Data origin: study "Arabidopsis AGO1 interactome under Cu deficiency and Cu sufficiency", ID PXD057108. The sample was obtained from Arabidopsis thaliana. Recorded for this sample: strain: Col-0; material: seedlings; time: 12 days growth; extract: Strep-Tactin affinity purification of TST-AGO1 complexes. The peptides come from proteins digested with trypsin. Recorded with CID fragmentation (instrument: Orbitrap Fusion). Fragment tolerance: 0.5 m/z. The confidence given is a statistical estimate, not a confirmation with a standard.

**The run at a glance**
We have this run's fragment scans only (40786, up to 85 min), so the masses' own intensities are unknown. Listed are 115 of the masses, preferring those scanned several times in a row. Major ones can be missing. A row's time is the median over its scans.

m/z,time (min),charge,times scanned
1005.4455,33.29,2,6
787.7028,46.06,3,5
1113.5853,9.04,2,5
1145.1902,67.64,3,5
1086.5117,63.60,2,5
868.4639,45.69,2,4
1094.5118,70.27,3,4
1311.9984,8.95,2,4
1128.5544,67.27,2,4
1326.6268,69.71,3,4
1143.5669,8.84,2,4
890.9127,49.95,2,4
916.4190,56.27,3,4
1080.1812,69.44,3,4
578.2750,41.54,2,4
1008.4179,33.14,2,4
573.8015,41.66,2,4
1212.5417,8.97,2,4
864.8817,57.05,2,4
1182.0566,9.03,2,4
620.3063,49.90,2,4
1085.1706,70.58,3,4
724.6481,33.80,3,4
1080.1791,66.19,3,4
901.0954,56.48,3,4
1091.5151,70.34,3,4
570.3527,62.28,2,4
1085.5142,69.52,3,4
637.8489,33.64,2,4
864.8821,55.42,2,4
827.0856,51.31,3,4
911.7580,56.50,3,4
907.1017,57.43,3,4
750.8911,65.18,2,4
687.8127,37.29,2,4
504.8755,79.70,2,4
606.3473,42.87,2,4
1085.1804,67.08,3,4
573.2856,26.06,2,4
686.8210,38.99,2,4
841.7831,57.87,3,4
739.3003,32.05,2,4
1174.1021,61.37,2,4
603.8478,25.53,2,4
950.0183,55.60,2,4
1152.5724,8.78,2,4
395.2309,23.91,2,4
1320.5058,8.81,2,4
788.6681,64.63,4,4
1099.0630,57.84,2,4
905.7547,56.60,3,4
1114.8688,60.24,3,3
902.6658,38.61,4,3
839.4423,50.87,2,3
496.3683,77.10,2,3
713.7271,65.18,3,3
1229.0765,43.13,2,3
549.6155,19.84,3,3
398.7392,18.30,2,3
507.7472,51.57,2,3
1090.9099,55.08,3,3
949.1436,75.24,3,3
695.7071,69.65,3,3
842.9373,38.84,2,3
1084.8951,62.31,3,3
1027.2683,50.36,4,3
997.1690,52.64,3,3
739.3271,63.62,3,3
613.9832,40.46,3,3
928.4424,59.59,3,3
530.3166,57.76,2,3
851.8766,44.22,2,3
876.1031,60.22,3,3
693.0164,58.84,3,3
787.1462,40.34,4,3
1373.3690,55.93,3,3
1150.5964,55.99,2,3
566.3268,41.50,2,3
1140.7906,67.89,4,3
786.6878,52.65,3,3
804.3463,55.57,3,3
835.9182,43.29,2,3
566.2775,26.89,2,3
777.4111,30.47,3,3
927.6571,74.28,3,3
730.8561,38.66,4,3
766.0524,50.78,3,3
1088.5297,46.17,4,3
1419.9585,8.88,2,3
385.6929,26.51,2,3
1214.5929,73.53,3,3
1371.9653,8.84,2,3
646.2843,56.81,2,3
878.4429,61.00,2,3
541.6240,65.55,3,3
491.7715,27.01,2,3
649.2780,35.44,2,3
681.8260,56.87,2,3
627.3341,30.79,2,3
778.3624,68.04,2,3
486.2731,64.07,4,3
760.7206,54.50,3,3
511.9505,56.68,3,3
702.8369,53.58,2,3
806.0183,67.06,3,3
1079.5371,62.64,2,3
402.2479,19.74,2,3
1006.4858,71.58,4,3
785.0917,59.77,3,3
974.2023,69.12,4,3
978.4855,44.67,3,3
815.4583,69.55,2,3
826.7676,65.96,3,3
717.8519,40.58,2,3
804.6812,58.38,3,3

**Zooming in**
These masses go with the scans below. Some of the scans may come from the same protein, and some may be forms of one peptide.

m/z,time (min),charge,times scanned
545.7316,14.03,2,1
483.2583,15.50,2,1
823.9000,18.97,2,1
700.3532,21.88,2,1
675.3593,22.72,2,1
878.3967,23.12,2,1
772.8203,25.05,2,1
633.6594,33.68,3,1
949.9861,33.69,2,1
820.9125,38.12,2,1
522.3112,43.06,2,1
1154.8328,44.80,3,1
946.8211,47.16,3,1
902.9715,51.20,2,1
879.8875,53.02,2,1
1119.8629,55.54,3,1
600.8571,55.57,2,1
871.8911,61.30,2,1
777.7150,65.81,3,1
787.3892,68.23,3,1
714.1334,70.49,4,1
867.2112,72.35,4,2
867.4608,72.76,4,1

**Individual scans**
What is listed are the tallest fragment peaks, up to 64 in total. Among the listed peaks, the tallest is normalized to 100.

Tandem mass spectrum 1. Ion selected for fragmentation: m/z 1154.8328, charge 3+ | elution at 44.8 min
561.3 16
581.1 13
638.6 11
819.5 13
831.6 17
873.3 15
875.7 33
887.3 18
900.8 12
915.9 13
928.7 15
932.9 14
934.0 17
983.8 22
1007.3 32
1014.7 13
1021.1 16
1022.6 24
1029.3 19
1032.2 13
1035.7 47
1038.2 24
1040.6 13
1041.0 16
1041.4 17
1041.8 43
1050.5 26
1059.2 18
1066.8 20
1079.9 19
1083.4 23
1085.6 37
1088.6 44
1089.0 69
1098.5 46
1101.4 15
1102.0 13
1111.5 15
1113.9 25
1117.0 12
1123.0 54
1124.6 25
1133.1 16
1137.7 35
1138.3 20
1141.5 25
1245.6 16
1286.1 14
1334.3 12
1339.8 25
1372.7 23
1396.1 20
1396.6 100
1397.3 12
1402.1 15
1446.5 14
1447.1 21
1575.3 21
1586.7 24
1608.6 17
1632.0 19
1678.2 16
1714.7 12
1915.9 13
Match: SLNGEATGQDDESFFDSDQQGDDGKSTELNQK (strong)
Protein: Peroxisomal and mitochondrial division factor 2 (PMD2, Q9SHJ6)
Matched peaks:
y7 819.5
y16^2+ 875.7
y17^2+ 932.9
y19^2+ 1079.9
y22^2+ 1245.6
y25^2+ 1396.1
y26^2+ 1446.5
y29^3+ 1050.5
y30^2+ 1632.0
b11 1088.6
b17^2+ 900.8
b18 1915.9
b19^2+ 1022.6

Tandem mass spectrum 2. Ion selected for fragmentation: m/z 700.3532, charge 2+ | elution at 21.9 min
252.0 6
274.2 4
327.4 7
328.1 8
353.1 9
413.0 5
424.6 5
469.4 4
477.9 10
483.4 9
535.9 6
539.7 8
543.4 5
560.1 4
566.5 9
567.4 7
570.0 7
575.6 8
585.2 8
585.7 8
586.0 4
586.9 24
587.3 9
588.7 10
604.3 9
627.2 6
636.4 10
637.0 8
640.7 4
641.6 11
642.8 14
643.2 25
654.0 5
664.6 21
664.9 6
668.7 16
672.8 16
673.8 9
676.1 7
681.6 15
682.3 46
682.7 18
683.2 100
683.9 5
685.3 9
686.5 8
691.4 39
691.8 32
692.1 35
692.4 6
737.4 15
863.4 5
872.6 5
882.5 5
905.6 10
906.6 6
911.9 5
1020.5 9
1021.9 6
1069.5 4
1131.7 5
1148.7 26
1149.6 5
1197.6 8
Match: NHQDTITTQSVR (very strong)
Protein: AT4G01090 protein (At4g01090, Q9M155)
Matched peaks:
y2 274.2
y8 905.6
y9 1020.5
y10 1148.7
b2 252.0
y10-NH3 1131.7
a11 1197.6
prec-H2O^2+ 691.8
y8 isotope 906.6
y10 isotope 1149.6

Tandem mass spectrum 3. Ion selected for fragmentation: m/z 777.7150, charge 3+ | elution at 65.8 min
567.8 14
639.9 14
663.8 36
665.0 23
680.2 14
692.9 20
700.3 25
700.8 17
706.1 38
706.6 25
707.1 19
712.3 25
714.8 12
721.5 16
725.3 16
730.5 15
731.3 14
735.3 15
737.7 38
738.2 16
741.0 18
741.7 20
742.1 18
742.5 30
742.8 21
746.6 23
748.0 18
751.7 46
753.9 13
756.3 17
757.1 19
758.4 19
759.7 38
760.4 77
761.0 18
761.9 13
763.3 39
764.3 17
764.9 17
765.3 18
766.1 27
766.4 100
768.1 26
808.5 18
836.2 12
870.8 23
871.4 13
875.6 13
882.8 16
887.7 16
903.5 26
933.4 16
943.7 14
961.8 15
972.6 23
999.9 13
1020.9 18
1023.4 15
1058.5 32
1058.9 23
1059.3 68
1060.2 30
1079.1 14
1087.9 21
Match: no confident match

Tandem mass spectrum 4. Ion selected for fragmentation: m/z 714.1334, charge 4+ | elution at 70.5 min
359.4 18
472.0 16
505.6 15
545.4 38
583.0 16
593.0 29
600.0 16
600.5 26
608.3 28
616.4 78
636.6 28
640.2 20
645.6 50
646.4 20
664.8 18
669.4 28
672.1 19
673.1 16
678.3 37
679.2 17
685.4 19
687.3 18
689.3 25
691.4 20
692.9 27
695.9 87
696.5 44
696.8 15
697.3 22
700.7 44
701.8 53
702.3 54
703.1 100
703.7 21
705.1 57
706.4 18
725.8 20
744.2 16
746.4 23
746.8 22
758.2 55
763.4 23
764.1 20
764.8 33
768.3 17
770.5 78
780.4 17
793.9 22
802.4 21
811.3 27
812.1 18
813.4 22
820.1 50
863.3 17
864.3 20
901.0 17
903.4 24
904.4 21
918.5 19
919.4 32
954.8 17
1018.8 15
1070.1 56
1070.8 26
Match: EGQVIGYLHQLGTELPVTSDVAGEVLK selected as M+1 (weak)
Protein: AT3g56130/F18O21_90 (BLP3, Q93W03), if the peptide is right
Matched peaks:
y3 359.4
y5 545.4
y6 616.4
y20^3+ 703.1
b14^2+ 763.4
b15^2+ 820.1
y8-NH3 813.4

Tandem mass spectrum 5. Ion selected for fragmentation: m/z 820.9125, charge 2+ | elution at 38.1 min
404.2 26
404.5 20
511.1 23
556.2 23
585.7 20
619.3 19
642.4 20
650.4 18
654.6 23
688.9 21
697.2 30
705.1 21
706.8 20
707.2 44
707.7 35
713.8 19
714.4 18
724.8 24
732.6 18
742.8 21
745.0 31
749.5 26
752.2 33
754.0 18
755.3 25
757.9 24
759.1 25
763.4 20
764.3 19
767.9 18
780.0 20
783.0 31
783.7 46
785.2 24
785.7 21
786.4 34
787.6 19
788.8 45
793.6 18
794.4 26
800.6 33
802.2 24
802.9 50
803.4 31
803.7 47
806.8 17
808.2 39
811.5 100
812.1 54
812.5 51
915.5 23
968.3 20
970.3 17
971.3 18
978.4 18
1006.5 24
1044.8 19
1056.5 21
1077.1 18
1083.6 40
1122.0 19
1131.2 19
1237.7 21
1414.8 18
Match: ILDQDSGEELHSLGK (very strong)
Protein: AT4G01090 protein (At4g01090, Q9M155)
Matched peaks:
y4 404.2
y7 783.7
y10 1056.5
y12^2+ 650.4
y13 1414.8
y13^2+ 707.7
b11 1237.7
b9-NH3 970.3
prec-H2O^2+ 811.5

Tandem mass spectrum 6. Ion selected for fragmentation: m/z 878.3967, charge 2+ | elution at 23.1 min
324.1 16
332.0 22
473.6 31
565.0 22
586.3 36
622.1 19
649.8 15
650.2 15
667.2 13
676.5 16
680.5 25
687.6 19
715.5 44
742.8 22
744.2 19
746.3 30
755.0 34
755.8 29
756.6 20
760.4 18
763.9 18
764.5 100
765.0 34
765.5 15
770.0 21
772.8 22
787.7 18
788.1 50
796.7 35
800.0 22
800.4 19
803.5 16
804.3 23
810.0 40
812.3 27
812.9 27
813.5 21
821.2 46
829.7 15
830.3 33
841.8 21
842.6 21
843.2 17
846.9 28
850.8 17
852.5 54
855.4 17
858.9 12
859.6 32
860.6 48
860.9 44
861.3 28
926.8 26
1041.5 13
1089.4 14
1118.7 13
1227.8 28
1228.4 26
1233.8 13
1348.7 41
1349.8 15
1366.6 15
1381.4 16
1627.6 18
Match: SLRNDEPNYGSDSSSK (strong)
Protein: AT4G01090 protein (At4g01090, Q9M155)
Matched peaks:
y7 667.2
y8 830.3
y10 1041.5
b5 586.3
b6 715.5
b9 1089.4
b11 1233.8
b12 1348.7
b7 or y8-H2O 812.3
b12 isotope 1349.8

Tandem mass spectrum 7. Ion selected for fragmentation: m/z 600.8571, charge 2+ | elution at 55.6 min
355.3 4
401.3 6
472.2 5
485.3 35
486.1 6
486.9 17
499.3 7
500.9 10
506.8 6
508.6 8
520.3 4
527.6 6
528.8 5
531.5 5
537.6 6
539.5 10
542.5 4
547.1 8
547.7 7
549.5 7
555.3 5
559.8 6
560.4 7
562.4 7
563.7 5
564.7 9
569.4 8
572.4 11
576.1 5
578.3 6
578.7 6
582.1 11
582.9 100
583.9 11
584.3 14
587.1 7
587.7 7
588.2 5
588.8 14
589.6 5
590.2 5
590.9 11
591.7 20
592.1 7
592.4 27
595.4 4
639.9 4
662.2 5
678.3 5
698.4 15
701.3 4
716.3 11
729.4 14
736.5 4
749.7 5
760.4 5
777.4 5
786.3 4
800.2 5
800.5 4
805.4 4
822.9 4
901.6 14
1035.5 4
Match: SLVTAMIPLQK (very strong)
Protein: Serine/threonine-protein kinase BSK7 (BSK7, F4I3M3)
Matched peaks:
y4 485.3
y6 729.4
y7 800.5
y8 901.6
y9^2+ 500.9
b4 401.3
b5 472.2
b7 716.3
b7-H2O 698.4
prec-H2O^2+ 591.7

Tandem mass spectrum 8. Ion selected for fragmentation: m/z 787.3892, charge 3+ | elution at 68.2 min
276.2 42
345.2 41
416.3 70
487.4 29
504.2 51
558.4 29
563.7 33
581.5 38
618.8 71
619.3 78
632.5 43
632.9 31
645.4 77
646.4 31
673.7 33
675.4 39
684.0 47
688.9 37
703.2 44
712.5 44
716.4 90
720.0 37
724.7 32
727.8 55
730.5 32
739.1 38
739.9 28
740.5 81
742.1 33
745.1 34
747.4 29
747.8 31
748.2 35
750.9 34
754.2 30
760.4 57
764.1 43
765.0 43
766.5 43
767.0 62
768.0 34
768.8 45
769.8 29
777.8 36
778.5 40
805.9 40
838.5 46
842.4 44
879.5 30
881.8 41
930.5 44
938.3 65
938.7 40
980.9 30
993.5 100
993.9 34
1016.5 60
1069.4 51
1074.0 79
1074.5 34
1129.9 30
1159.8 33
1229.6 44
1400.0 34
Match: TLADYLTERDIMGVYDLDTR (very strong)
Protein: Carbamoyl phosphate synthase small chain, chloroplastic (CARA, Q9LVW7)
Matched peaks:
y2 276.2
y4 504.2
y5 619.3
y8 938.3
y9 1069.4
y12^2+ 727.8
y14^2+ 842.4
y16^2+ 980.9
y18^2+ 1074.0
y19^2+ 1129.9
y19^3+ 754.2
b7 778.5
b13^2+ 740.5
y4-NH3 487.4

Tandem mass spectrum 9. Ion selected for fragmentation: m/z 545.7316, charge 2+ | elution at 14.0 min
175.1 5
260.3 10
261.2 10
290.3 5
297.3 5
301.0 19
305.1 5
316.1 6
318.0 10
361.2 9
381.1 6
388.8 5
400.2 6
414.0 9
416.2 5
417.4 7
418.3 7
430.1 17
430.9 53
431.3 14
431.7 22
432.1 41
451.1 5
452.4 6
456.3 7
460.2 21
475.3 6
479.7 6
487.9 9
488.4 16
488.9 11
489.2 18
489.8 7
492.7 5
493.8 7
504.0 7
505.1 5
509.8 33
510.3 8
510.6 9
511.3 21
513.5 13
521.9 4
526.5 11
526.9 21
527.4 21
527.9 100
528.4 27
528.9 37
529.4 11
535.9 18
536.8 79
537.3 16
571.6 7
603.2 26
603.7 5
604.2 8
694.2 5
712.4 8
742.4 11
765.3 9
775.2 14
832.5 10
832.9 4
Match: GGGSGGDGGGAADR (very strong)
Protein: Cell division control protein 48 homolog A (CDC48A, P54609)
Matched peaks:
y1 175.1
y3 361.2
y5 489.2
y7 603.2
y9 775.2
y12^2+ 488.9
b5 316.1
y11^2+ or a7 460.2
prec-H2O^2+ 536.8

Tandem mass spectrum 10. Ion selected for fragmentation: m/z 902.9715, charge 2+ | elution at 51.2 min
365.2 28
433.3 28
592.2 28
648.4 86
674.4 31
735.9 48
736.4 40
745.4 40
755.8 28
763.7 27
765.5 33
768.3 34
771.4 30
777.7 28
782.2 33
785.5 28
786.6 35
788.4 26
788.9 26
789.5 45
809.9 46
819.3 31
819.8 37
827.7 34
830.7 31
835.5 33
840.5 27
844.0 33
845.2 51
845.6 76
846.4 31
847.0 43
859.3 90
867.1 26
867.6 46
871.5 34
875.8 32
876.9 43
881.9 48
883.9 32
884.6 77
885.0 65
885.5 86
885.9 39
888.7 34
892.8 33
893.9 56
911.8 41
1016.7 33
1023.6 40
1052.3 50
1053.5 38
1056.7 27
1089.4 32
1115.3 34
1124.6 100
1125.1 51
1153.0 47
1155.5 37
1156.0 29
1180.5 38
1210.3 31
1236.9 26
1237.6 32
Match: VLNQLLTEMDGMNAKK (strong)
Protein: Cell division control protein 48 homolog A (CDC48A, P54609) (or a close relative)
Matched peaks:
y6 648.4
y7 763.7
y9 1023.6
y10 1124.6
y11 1237.6
prec-H2O^2+ 893.9

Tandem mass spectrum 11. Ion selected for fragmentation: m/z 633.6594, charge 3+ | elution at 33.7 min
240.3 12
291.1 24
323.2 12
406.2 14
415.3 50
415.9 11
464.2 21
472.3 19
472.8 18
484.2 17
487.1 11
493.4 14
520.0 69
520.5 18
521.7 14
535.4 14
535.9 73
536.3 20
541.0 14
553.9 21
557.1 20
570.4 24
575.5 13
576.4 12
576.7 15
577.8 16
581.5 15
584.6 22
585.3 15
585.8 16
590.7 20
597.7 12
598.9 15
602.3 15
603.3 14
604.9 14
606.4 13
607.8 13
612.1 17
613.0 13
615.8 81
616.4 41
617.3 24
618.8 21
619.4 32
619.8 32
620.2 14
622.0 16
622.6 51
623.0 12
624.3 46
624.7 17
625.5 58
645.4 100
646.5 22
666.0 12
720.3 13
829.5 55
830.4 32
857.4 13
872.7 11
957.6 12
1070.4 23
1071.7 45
Match: GSDIKDLQVNPSPSAQSR (strong)
Protein: Decapping 5-like protein (DCP5-L, Q9FH77)
Matched peaks:
y6 645.4
y6^2+ 323.2
y8 829.5
y8^2+ 415.3
y9^2+ 472.3
b6 616.4
b8 857.4
b10 1070.4
b10^2+ 535.9
b11^2+ 584.6
b5-NH3 484.2
y6 isotope 646.5
y8 isotope 830.4

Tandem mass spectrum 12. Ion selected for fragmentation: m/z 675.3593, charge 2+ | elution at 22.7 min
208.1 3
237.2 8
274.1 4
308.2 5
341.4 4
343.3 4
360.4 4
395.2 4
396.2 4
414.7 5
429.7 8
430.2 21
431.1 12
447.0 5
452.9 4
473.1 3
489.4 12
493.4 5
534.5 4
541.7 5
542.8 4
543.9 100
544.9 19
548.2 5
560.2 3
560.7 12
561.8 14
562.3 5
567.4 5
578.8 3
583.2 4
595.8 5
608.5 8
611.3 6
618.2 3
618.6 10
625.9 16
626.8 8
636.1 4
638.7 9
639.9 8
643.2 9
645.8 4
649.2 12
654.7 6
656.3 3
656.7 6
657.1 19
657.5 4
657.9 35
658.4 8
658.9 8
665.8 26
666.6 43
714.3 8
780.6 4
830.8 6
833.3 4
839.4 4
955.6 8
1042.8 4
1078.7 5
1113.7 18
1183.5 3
Match: VHASPVSTTPEPK (very strong)
Protein: Serine/threonine-protein kinase Nek5 (NEK5, Q0WPH8)
Matched peaks:
y8^2+ 430.2
y9 955.6
y10 1042.8
y11 1113.7
y12^2+ 625.9
b2 237.2
b3 308.2
b4 395.2
b10^2+ 489.4
prec-H2O^2+ 666.6

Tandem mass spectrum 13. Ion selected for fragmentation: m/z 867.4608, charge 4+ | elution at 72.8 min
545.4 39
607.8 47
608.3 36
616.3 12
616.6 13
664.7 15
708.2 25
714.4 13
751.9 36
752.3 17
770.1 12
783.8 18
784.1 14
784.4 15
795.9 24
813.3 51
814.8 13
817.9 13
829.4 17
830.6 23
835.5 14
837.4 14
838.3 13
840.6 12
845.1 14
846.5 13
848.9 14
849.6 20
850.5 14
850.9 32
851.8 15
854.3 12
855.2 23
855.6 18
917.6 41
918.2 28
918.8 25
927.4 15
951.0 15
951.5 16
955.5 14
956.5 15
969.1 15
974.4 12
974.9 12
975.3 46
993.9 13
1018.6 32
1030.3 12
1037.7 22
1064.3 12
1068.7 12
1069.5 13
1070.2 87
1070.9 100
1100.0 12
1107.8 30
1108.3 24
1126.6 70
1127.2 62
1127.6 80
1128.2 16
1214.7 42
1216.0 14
Match: EGDAIKEGQVIGYLHQLGTELPVTSDVAGEVLK selected as M+1 (moderate)
Protein: AT3g56130/F18O21_90 (BLP3, Q93W03), if the peptide is right
Matched peaks:
y5 545.4
y8 830.6
y9 917.6
y10 1018.6
y12 1214.7
b20^2+ 1070.2
b21^2+ 1126.6

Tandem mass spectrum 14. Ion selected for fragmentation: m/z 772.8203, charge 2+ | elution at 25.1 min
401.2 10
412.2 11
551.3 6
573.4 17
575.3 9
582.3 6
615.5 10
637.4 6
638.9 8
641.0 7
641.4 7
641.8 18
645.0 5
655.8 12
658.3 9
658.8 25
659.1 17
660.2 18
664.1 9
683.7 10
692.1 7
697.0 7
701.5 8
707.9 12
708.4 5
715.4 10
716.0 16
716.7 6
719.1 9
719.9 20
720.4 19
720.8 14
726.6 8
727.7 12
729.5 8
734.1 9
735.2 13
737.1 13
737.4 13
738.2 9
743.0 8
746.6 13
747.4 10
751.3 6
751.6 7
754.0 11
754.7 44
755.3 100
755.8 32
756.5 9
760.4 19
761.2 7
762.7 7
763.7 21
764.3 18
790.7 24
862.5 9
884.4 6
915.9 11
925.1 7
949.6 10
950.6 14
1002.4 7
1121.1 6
Match: SFNSC(cam)SDSSPAETR (strong)
Protein: Serine/threonine-protein kinase Nek5 (NEK5, Q0WPH8)
Matched peaks:
y5 573.4
y6 660.2
y8 862.5
y9 949.6
y12^2+ 655.8
prec-H2O^2+ 763.7

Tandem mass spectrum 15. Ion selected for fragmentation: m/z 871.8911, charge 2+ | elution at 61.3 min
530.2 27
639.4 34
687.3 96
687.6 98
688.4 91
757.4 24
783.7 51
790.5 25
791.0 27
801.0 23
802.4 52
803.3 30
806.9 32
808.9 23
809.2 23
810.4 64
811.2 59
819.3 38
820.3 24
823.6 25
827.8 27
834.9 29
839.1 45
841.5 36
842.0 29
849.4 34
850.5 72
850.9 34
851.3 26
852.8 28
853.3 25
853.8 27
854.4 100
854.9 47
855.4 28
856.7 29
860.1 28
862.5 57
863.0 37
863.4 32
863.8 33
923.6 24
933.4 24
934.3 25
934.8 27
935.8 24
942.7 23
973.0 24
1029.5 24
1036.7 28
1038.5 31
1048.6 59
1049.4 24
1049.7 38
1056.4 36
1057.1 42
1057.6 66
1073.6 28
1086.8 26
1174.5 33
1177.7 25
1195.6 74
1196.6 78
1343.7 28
Match: SPESFFDMDPSLQSR (strong)
Protein: Decapping 5-like protein (DCP5-L, Q9FH77)
Matched peaks:
y6 687.6
y7 802.4
y8 933.4
y9 1048.6
y10 1195.6
b7 810.4
b9 1056.4
b5-H2O 530.2
prec-H2O^2+ 863.0
y7 isotope 803.3

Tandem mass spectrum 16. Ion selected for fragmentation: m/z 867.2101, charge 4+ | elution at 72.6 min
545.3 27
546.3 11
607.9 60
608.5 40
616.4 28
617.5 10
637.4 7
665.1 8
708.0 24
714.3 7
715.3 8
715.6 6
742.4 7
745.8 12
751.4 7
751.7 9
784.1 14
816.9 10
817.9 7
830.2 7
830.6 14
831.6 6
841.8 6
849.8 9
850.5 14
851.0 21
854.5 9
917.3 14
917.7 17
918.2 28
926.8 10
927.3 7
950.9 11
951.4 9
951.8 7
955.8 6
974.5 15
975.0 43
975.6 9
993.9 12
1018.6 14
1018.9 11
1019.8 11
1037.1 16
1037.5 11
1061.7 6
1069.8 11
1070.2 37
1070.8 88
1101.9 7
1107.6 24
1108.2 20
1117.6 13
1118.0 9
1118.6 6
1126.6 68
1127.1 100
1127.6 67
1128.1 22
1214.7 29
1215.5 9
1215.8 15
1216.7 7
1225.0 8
Match: EGDAIKEGQVIGYLHQLGTELPVTSDVAGEVLK (very strong)
Protein: AT3g56130/F18O21_90 (BLP3, Q93W03)
Matched peaks:
y5 545.3
y6 616.4
y8 830.6
y10 1018.6
y12 1214.7
y12^2+ 607.9
b17^2+ 926.8
b20^2+ 1070.2
b21^2+ 1127.1
y11 or b21-H2O^2+ 1117.6
y5 isotope 546.3
y6 isotope 617.5
y8 isotope 831.6
y12 isotope 1215.5

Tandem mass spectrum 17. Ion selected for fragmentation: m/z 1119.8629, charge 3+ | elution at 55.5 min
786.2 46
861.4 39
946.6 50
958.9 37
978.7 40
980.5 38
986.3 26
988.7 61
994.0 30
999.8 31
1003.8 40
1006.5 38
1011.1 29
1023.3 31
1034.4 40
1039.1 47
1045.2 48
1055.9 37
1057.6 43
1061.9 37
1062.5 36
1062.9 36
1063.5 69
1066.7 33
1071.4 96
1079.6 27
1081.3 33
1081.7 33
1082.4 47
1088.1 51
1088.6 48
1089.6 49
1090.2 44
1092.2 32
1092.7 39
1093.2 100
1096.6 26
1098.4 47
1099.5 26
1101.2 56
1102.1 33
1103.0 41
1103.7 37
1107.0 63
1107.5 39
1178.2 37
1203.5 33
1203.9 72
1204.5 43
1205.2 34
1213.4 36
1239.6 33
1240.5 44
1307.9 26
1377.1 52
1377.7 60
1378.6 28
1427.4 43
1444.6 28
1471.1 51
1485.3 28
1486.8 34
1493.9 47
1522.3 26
Match: VSNALEEFLVDC(cam)SGDDNAEKTPETAFQNKK selected as M+1 (very weak)
Protein: DEAD-box ATP-dependent RNA helicase 50 (RH50, Q8GUG7), if the peptide is right
Matched peaks:
y9 1062.5
y15^2+ 861.4
y23^2+ 1307.9
b12 1377.7
b9-NH3 986.3
b12 isotope 1378.6

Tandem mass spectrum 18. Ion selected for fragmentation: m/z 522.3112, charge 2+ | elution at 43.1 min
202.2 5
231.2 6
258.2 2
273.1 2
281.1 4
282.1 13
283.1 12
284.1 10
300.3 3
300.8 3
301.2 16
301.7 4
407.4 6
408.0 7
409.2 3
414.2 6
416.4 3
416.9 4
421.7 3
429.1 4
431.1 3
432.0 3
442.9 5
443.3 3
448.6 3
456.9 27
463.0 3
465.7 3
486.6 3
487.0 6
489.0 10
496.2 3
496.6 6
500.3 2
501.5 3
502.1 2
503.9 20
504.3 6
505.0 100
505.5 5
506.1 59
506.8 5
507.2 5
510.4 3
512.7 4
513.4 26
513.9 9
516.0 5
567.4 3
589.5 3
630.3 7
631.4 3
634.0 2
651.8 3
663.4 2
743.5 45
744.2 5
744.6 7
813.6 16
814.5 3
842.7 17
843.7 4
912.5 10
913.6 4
Match: NSVIKDGVVI (very strong)
Protein: Glucose-1-phosphate adenylyltransferase large subunit 1, chloroplastic (ADG2, P55229)
Matched peaks:
y2 231.2
y6 630.3
y7 743.5
y8 842.7
b2 202.2
b3 301.2
b4 414.2
b8 813.6
b9 912.5
a3 273.1
prec-H2O^2+ 513.4
y6 isotope 631.4
b8 isotope 814.5
y8 isotope 843.7
b9 isotope 913.6

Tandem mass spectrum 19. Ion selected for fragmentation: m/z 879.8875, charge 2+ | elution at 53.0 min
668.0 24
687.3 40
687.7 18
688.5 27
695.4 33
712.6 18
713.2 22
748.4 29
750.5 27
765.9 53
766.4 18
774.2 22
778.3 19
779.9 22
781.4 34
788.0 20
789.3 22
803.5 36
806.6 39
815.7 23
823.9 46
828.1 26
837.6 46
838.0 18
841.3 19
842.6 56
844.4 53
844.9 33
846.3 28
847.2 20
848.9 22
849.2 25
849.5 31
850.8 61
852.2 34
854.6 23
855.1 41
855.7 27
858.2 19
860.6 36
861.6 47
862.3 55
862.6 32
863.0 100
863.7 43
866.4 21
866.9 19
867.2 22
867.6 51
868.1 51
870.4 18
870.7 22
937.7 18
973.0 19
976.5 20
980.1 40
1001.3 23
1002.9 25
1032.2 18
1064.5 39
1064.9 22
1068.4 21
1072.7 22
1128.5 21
Match: SPESFFDM(ox)DPSLQSR (weak)
Protein: Decapping 5-like protein (DCP5-L, Q9FH77), if the peptide is right
Matched peaks:
y6 687.3
y9 1064.5
y13^2+ 788.0
b6 695.4

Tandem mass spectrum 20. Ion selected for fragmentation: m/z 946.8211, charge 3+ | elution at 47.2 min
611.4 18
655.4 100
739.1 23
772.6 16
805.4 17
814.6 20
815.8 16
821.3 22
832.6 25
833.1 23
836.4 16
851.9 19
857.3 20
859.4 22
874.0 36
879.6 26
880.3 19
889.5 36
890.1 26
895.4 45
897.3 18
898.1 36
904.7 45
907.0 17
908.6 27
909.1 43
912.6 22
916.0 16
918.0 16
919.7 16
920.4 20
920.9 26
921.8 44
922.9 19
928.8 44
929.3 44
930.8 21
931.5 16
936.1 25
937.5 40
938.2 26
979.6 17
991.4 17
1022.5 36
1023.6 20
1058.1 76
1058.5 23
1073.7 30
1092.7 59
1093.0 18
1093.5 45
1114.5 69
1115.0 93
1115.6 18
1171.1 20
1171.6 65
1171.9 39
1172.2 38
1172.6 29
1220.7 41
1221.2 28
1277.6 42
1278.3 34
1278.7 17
Match: VGKNVIIANSEGIQEADRSSDGFYIR (strong)
Protein: Glucose-1-phosphate adenylyltransferase large subunit 1, chloroplastic (ADG2, P55229)
Matched peaks:
y5 655.4
y13^2+ 772.6
y16^2+ 921.8
y18^2+ 1022.5
y19^2+ 1058.1
y20^2+ 1115.0
y21^2+ 1171.6
y22^2+ 1220.7
y23^2+ 1277.6
b6 611.4
b19^2+ 991.4
b21^2+ 1092.7
b10-NH3 979.6
y7 or y15^2+ 857.3

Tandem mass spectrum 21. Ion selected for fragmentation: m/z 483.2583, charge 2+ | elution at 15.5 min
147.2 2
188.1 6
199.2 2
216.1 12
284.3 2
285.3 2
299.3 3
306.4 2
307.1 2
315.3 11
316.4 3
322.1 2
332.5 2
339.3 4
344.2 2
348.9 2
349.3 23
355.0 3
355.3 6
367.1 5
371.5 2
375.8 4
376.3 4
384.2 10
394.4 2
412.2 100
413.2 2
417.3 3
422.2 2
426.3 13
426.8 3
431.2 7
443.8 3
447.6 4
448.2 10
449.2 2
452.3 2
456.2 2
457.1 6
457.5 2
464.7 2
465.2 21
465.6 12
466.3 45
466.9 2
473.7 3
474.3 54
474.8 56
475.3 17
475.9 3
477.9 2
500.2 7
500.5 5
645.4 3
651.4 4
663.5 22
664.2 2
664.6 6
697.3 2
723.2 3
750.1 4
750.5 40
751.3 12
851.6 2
Match: NTSYGKPAK (very strong)
Protein: AT3g56130/F18O21_90 (BLP3, Q93W03)
Matched peaks:
y1 147.2
y3 315.3
y5 500.5
y6 663.5
y7 750.5
y7^2+ 375.8
b2 216.1
b4 466.3
b6 651.4
y6-H2O 645.4
b2-NH3 199.2
b4-H2O 448.2
a2 188.1
y8^2+ or y4-NH3 426.3
prec-H2O^2+ 474.3
y7 isotope 751.3

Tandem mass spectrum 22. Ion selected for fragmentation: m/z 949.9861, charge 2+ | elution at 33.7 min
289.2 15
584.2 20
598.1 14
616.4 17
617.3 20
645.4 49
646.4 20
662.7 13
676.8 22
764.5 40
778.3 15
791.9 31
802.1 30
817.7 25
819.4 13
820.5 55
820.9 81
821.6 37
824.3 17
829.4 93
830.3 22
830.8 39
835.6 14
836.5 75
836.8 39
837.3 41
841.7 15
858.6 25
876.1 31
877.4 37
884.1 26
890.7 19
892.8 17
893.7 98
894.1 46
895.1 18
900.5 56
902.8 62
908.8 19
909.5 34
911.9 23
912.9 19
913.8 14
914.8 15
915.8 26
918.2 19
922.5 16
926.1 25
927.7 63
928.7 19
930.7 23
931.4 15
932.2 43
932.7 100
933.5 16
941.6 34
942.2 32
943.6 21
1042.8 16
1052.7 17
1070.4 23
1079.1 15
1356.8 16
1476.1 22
The same neutral mass as scan 11, at another charge and at about the same time. Recurring here: scan 11's b6, b10, y6 and y8.
Match: GSDIKDLQVNPSPSAQSR (very strong)
Protein: Decapping 5-like protein (DCP5-L, Q9FH77)
Matched peaks:
y6 645.4
y8 829.4
y9 943.6
y15^2+ 820.9
b6 616.4
b10 1070.4
b16^2+ 819.4
b6-H2O 598.1
y6 isotope 646.4
y8 isotope 830.3

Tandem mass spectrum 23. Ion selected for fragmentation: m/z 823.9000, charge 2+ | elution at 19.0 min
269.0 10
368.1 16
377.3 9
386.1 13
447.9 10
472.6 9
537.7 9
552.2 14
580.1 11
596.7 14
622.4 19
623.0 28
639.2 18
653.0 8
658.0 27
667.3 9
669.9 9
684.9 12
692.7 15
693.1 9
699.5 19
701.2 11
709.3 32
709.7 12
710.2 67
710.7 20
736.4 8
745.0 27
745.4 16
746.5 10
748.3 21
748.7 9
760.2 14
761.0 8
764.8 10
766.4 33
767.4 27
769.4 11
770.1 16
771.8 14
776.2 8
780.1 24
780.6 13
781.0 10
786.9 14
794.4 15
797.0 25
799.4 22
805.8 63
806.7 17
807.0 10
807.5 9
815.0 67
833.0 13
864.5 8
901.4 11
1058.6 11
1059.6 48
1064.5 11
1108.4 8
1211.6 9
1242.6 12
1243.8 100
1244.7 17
Match: SASSAPSPSQ(deam)AKPSSEK (strong)
Protein: AT3g56130/F18O21_90 (BLP3, Q93W03)
Matched peaks:
y10 1059.6
y12 1243.8
y12^2+ 622.4
y13^2+ 658.0
y15^2+ 745.0
y16^2+ 780.6
b10 901.4
b5-H2O 386.1
b8-H2O 667.3
prec-H2O^2+ 815.0
y12 isotope 1244.7

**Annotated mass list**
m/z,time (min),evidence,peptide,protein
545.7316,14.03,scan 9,GGGSGGDGGGAADR,CDC48A
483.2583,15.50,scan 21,NTSYGKPAK,BLP3
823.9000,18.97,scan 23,SASSAPSPSQ(deam)AKPSSEK,BLP3
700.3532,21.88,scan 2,NHQDTITTQSVR,AT4G01090 protein (Q9M155)
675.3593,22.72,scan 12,VHASPVSTTPEPK,NEK5
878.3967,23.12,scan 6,SLRNDEPNYGSDSSSK,AT4G01090 protein (Q9M155)
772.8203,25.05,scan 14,SFNSC(cam)SDSSPAETR,NEK5
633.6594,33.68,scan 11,GSDIKDLQVNPSPSAQSR,DCP5-L
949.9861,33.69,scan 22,GSDIKDLQVNPSPSAQSR,DCP5-L
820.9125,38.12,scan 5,ILDQDSGEELHSLGK,AT4G01090 protein (Q9M155)
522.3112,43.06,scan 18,NSVIKDGVVI,ADG2
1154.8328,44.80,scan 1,SLNGEATGQDDESFFDSDQQGDDGKSTELNQK,PMD2
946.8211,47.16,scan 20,VGKNVIIANSEGIQEADRSSDGFYIR,ADG2
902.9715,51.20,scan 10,VLNQLLTEMDGMNAKK,CDC48A (or a close relative)
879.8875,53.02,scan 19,SPESFFDM(ox)DPSLQSR (uncertain),"DCP5-L, if the peptide is right"
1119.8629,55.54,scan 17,VSNALEEFLVDC(cam)SGDDNAEKTPETAFQNKK selected as M+1 (only a guess),"RH50, if the peptide is right"
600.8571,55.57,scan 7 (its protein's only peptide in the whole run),SLVTAMIPLQK,BSK7 (rests on one peptide)
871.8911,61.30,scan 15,SPESFFDMDPSLQSR,DCP5-L
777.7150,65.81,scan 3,unlabelled,-
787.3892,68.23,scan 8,TLADYLTERDIMGVYDLDTR,CARA
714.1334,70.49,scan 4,EGQVIGYLHQLGTELPVTSDVAGEVLK selected as M+1 (only a guess),"BLP3, if the peptide is right"
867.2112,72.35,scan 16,EGDAIKEGQVIGYLHQLGTELPVTSDVAGEVLK,BLP3
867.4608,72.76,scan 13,EGDAIKEGQVIGYLHQLGTELPVTSDVAGEVLK selected as M+1 (uncertain),"BLP3, if the peptide is right"

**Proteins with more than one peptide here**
- Scans 2, 5 and 6: 3 peptides of AT4G01090 protein (At4g01090, Q9M155). These scans cover residues 45-60, 420-431 and 678-692 of its 714 residues.
- Scans 9 and 10: 2 peptides of Cell division control protein 48 homolog A (CDC48A, P54609). These scans cover residues 590-619 of its 809 residues. 1 of the peptides could also come from a close relative.
- Scans 11, 15 and 22: 2 peptides of Decapping 5-like protein (DCP5-L, Q9FH77). These scans cover residues 96-113 and 360-374 of its 571 residues. Scan 19 may belong here too.
- Scans 12 and 14: 2 peptides of Serine/threonine-protein kinase Nek5 (NEK5, Q0WPH8). These scans cover residues 556-568 and 846-859 of its 956 residues.
- Scans 16, 21 and 23: 3 peptides of AT3g56130/F18O21_90 (BLP3, Q93W03). These scans cover residues 151-167, 173-181 and 221-253 of its 281 residues. Scans 4 and 13 may belong here too.
- Scans 18 and 20: 2 peptides of Glucose-1-phosphate adenylyltransferase large subunit 1, chloroplastic (ADG2, P55229). These scans cover residues 479-504 and 513-522 of its 522 residues.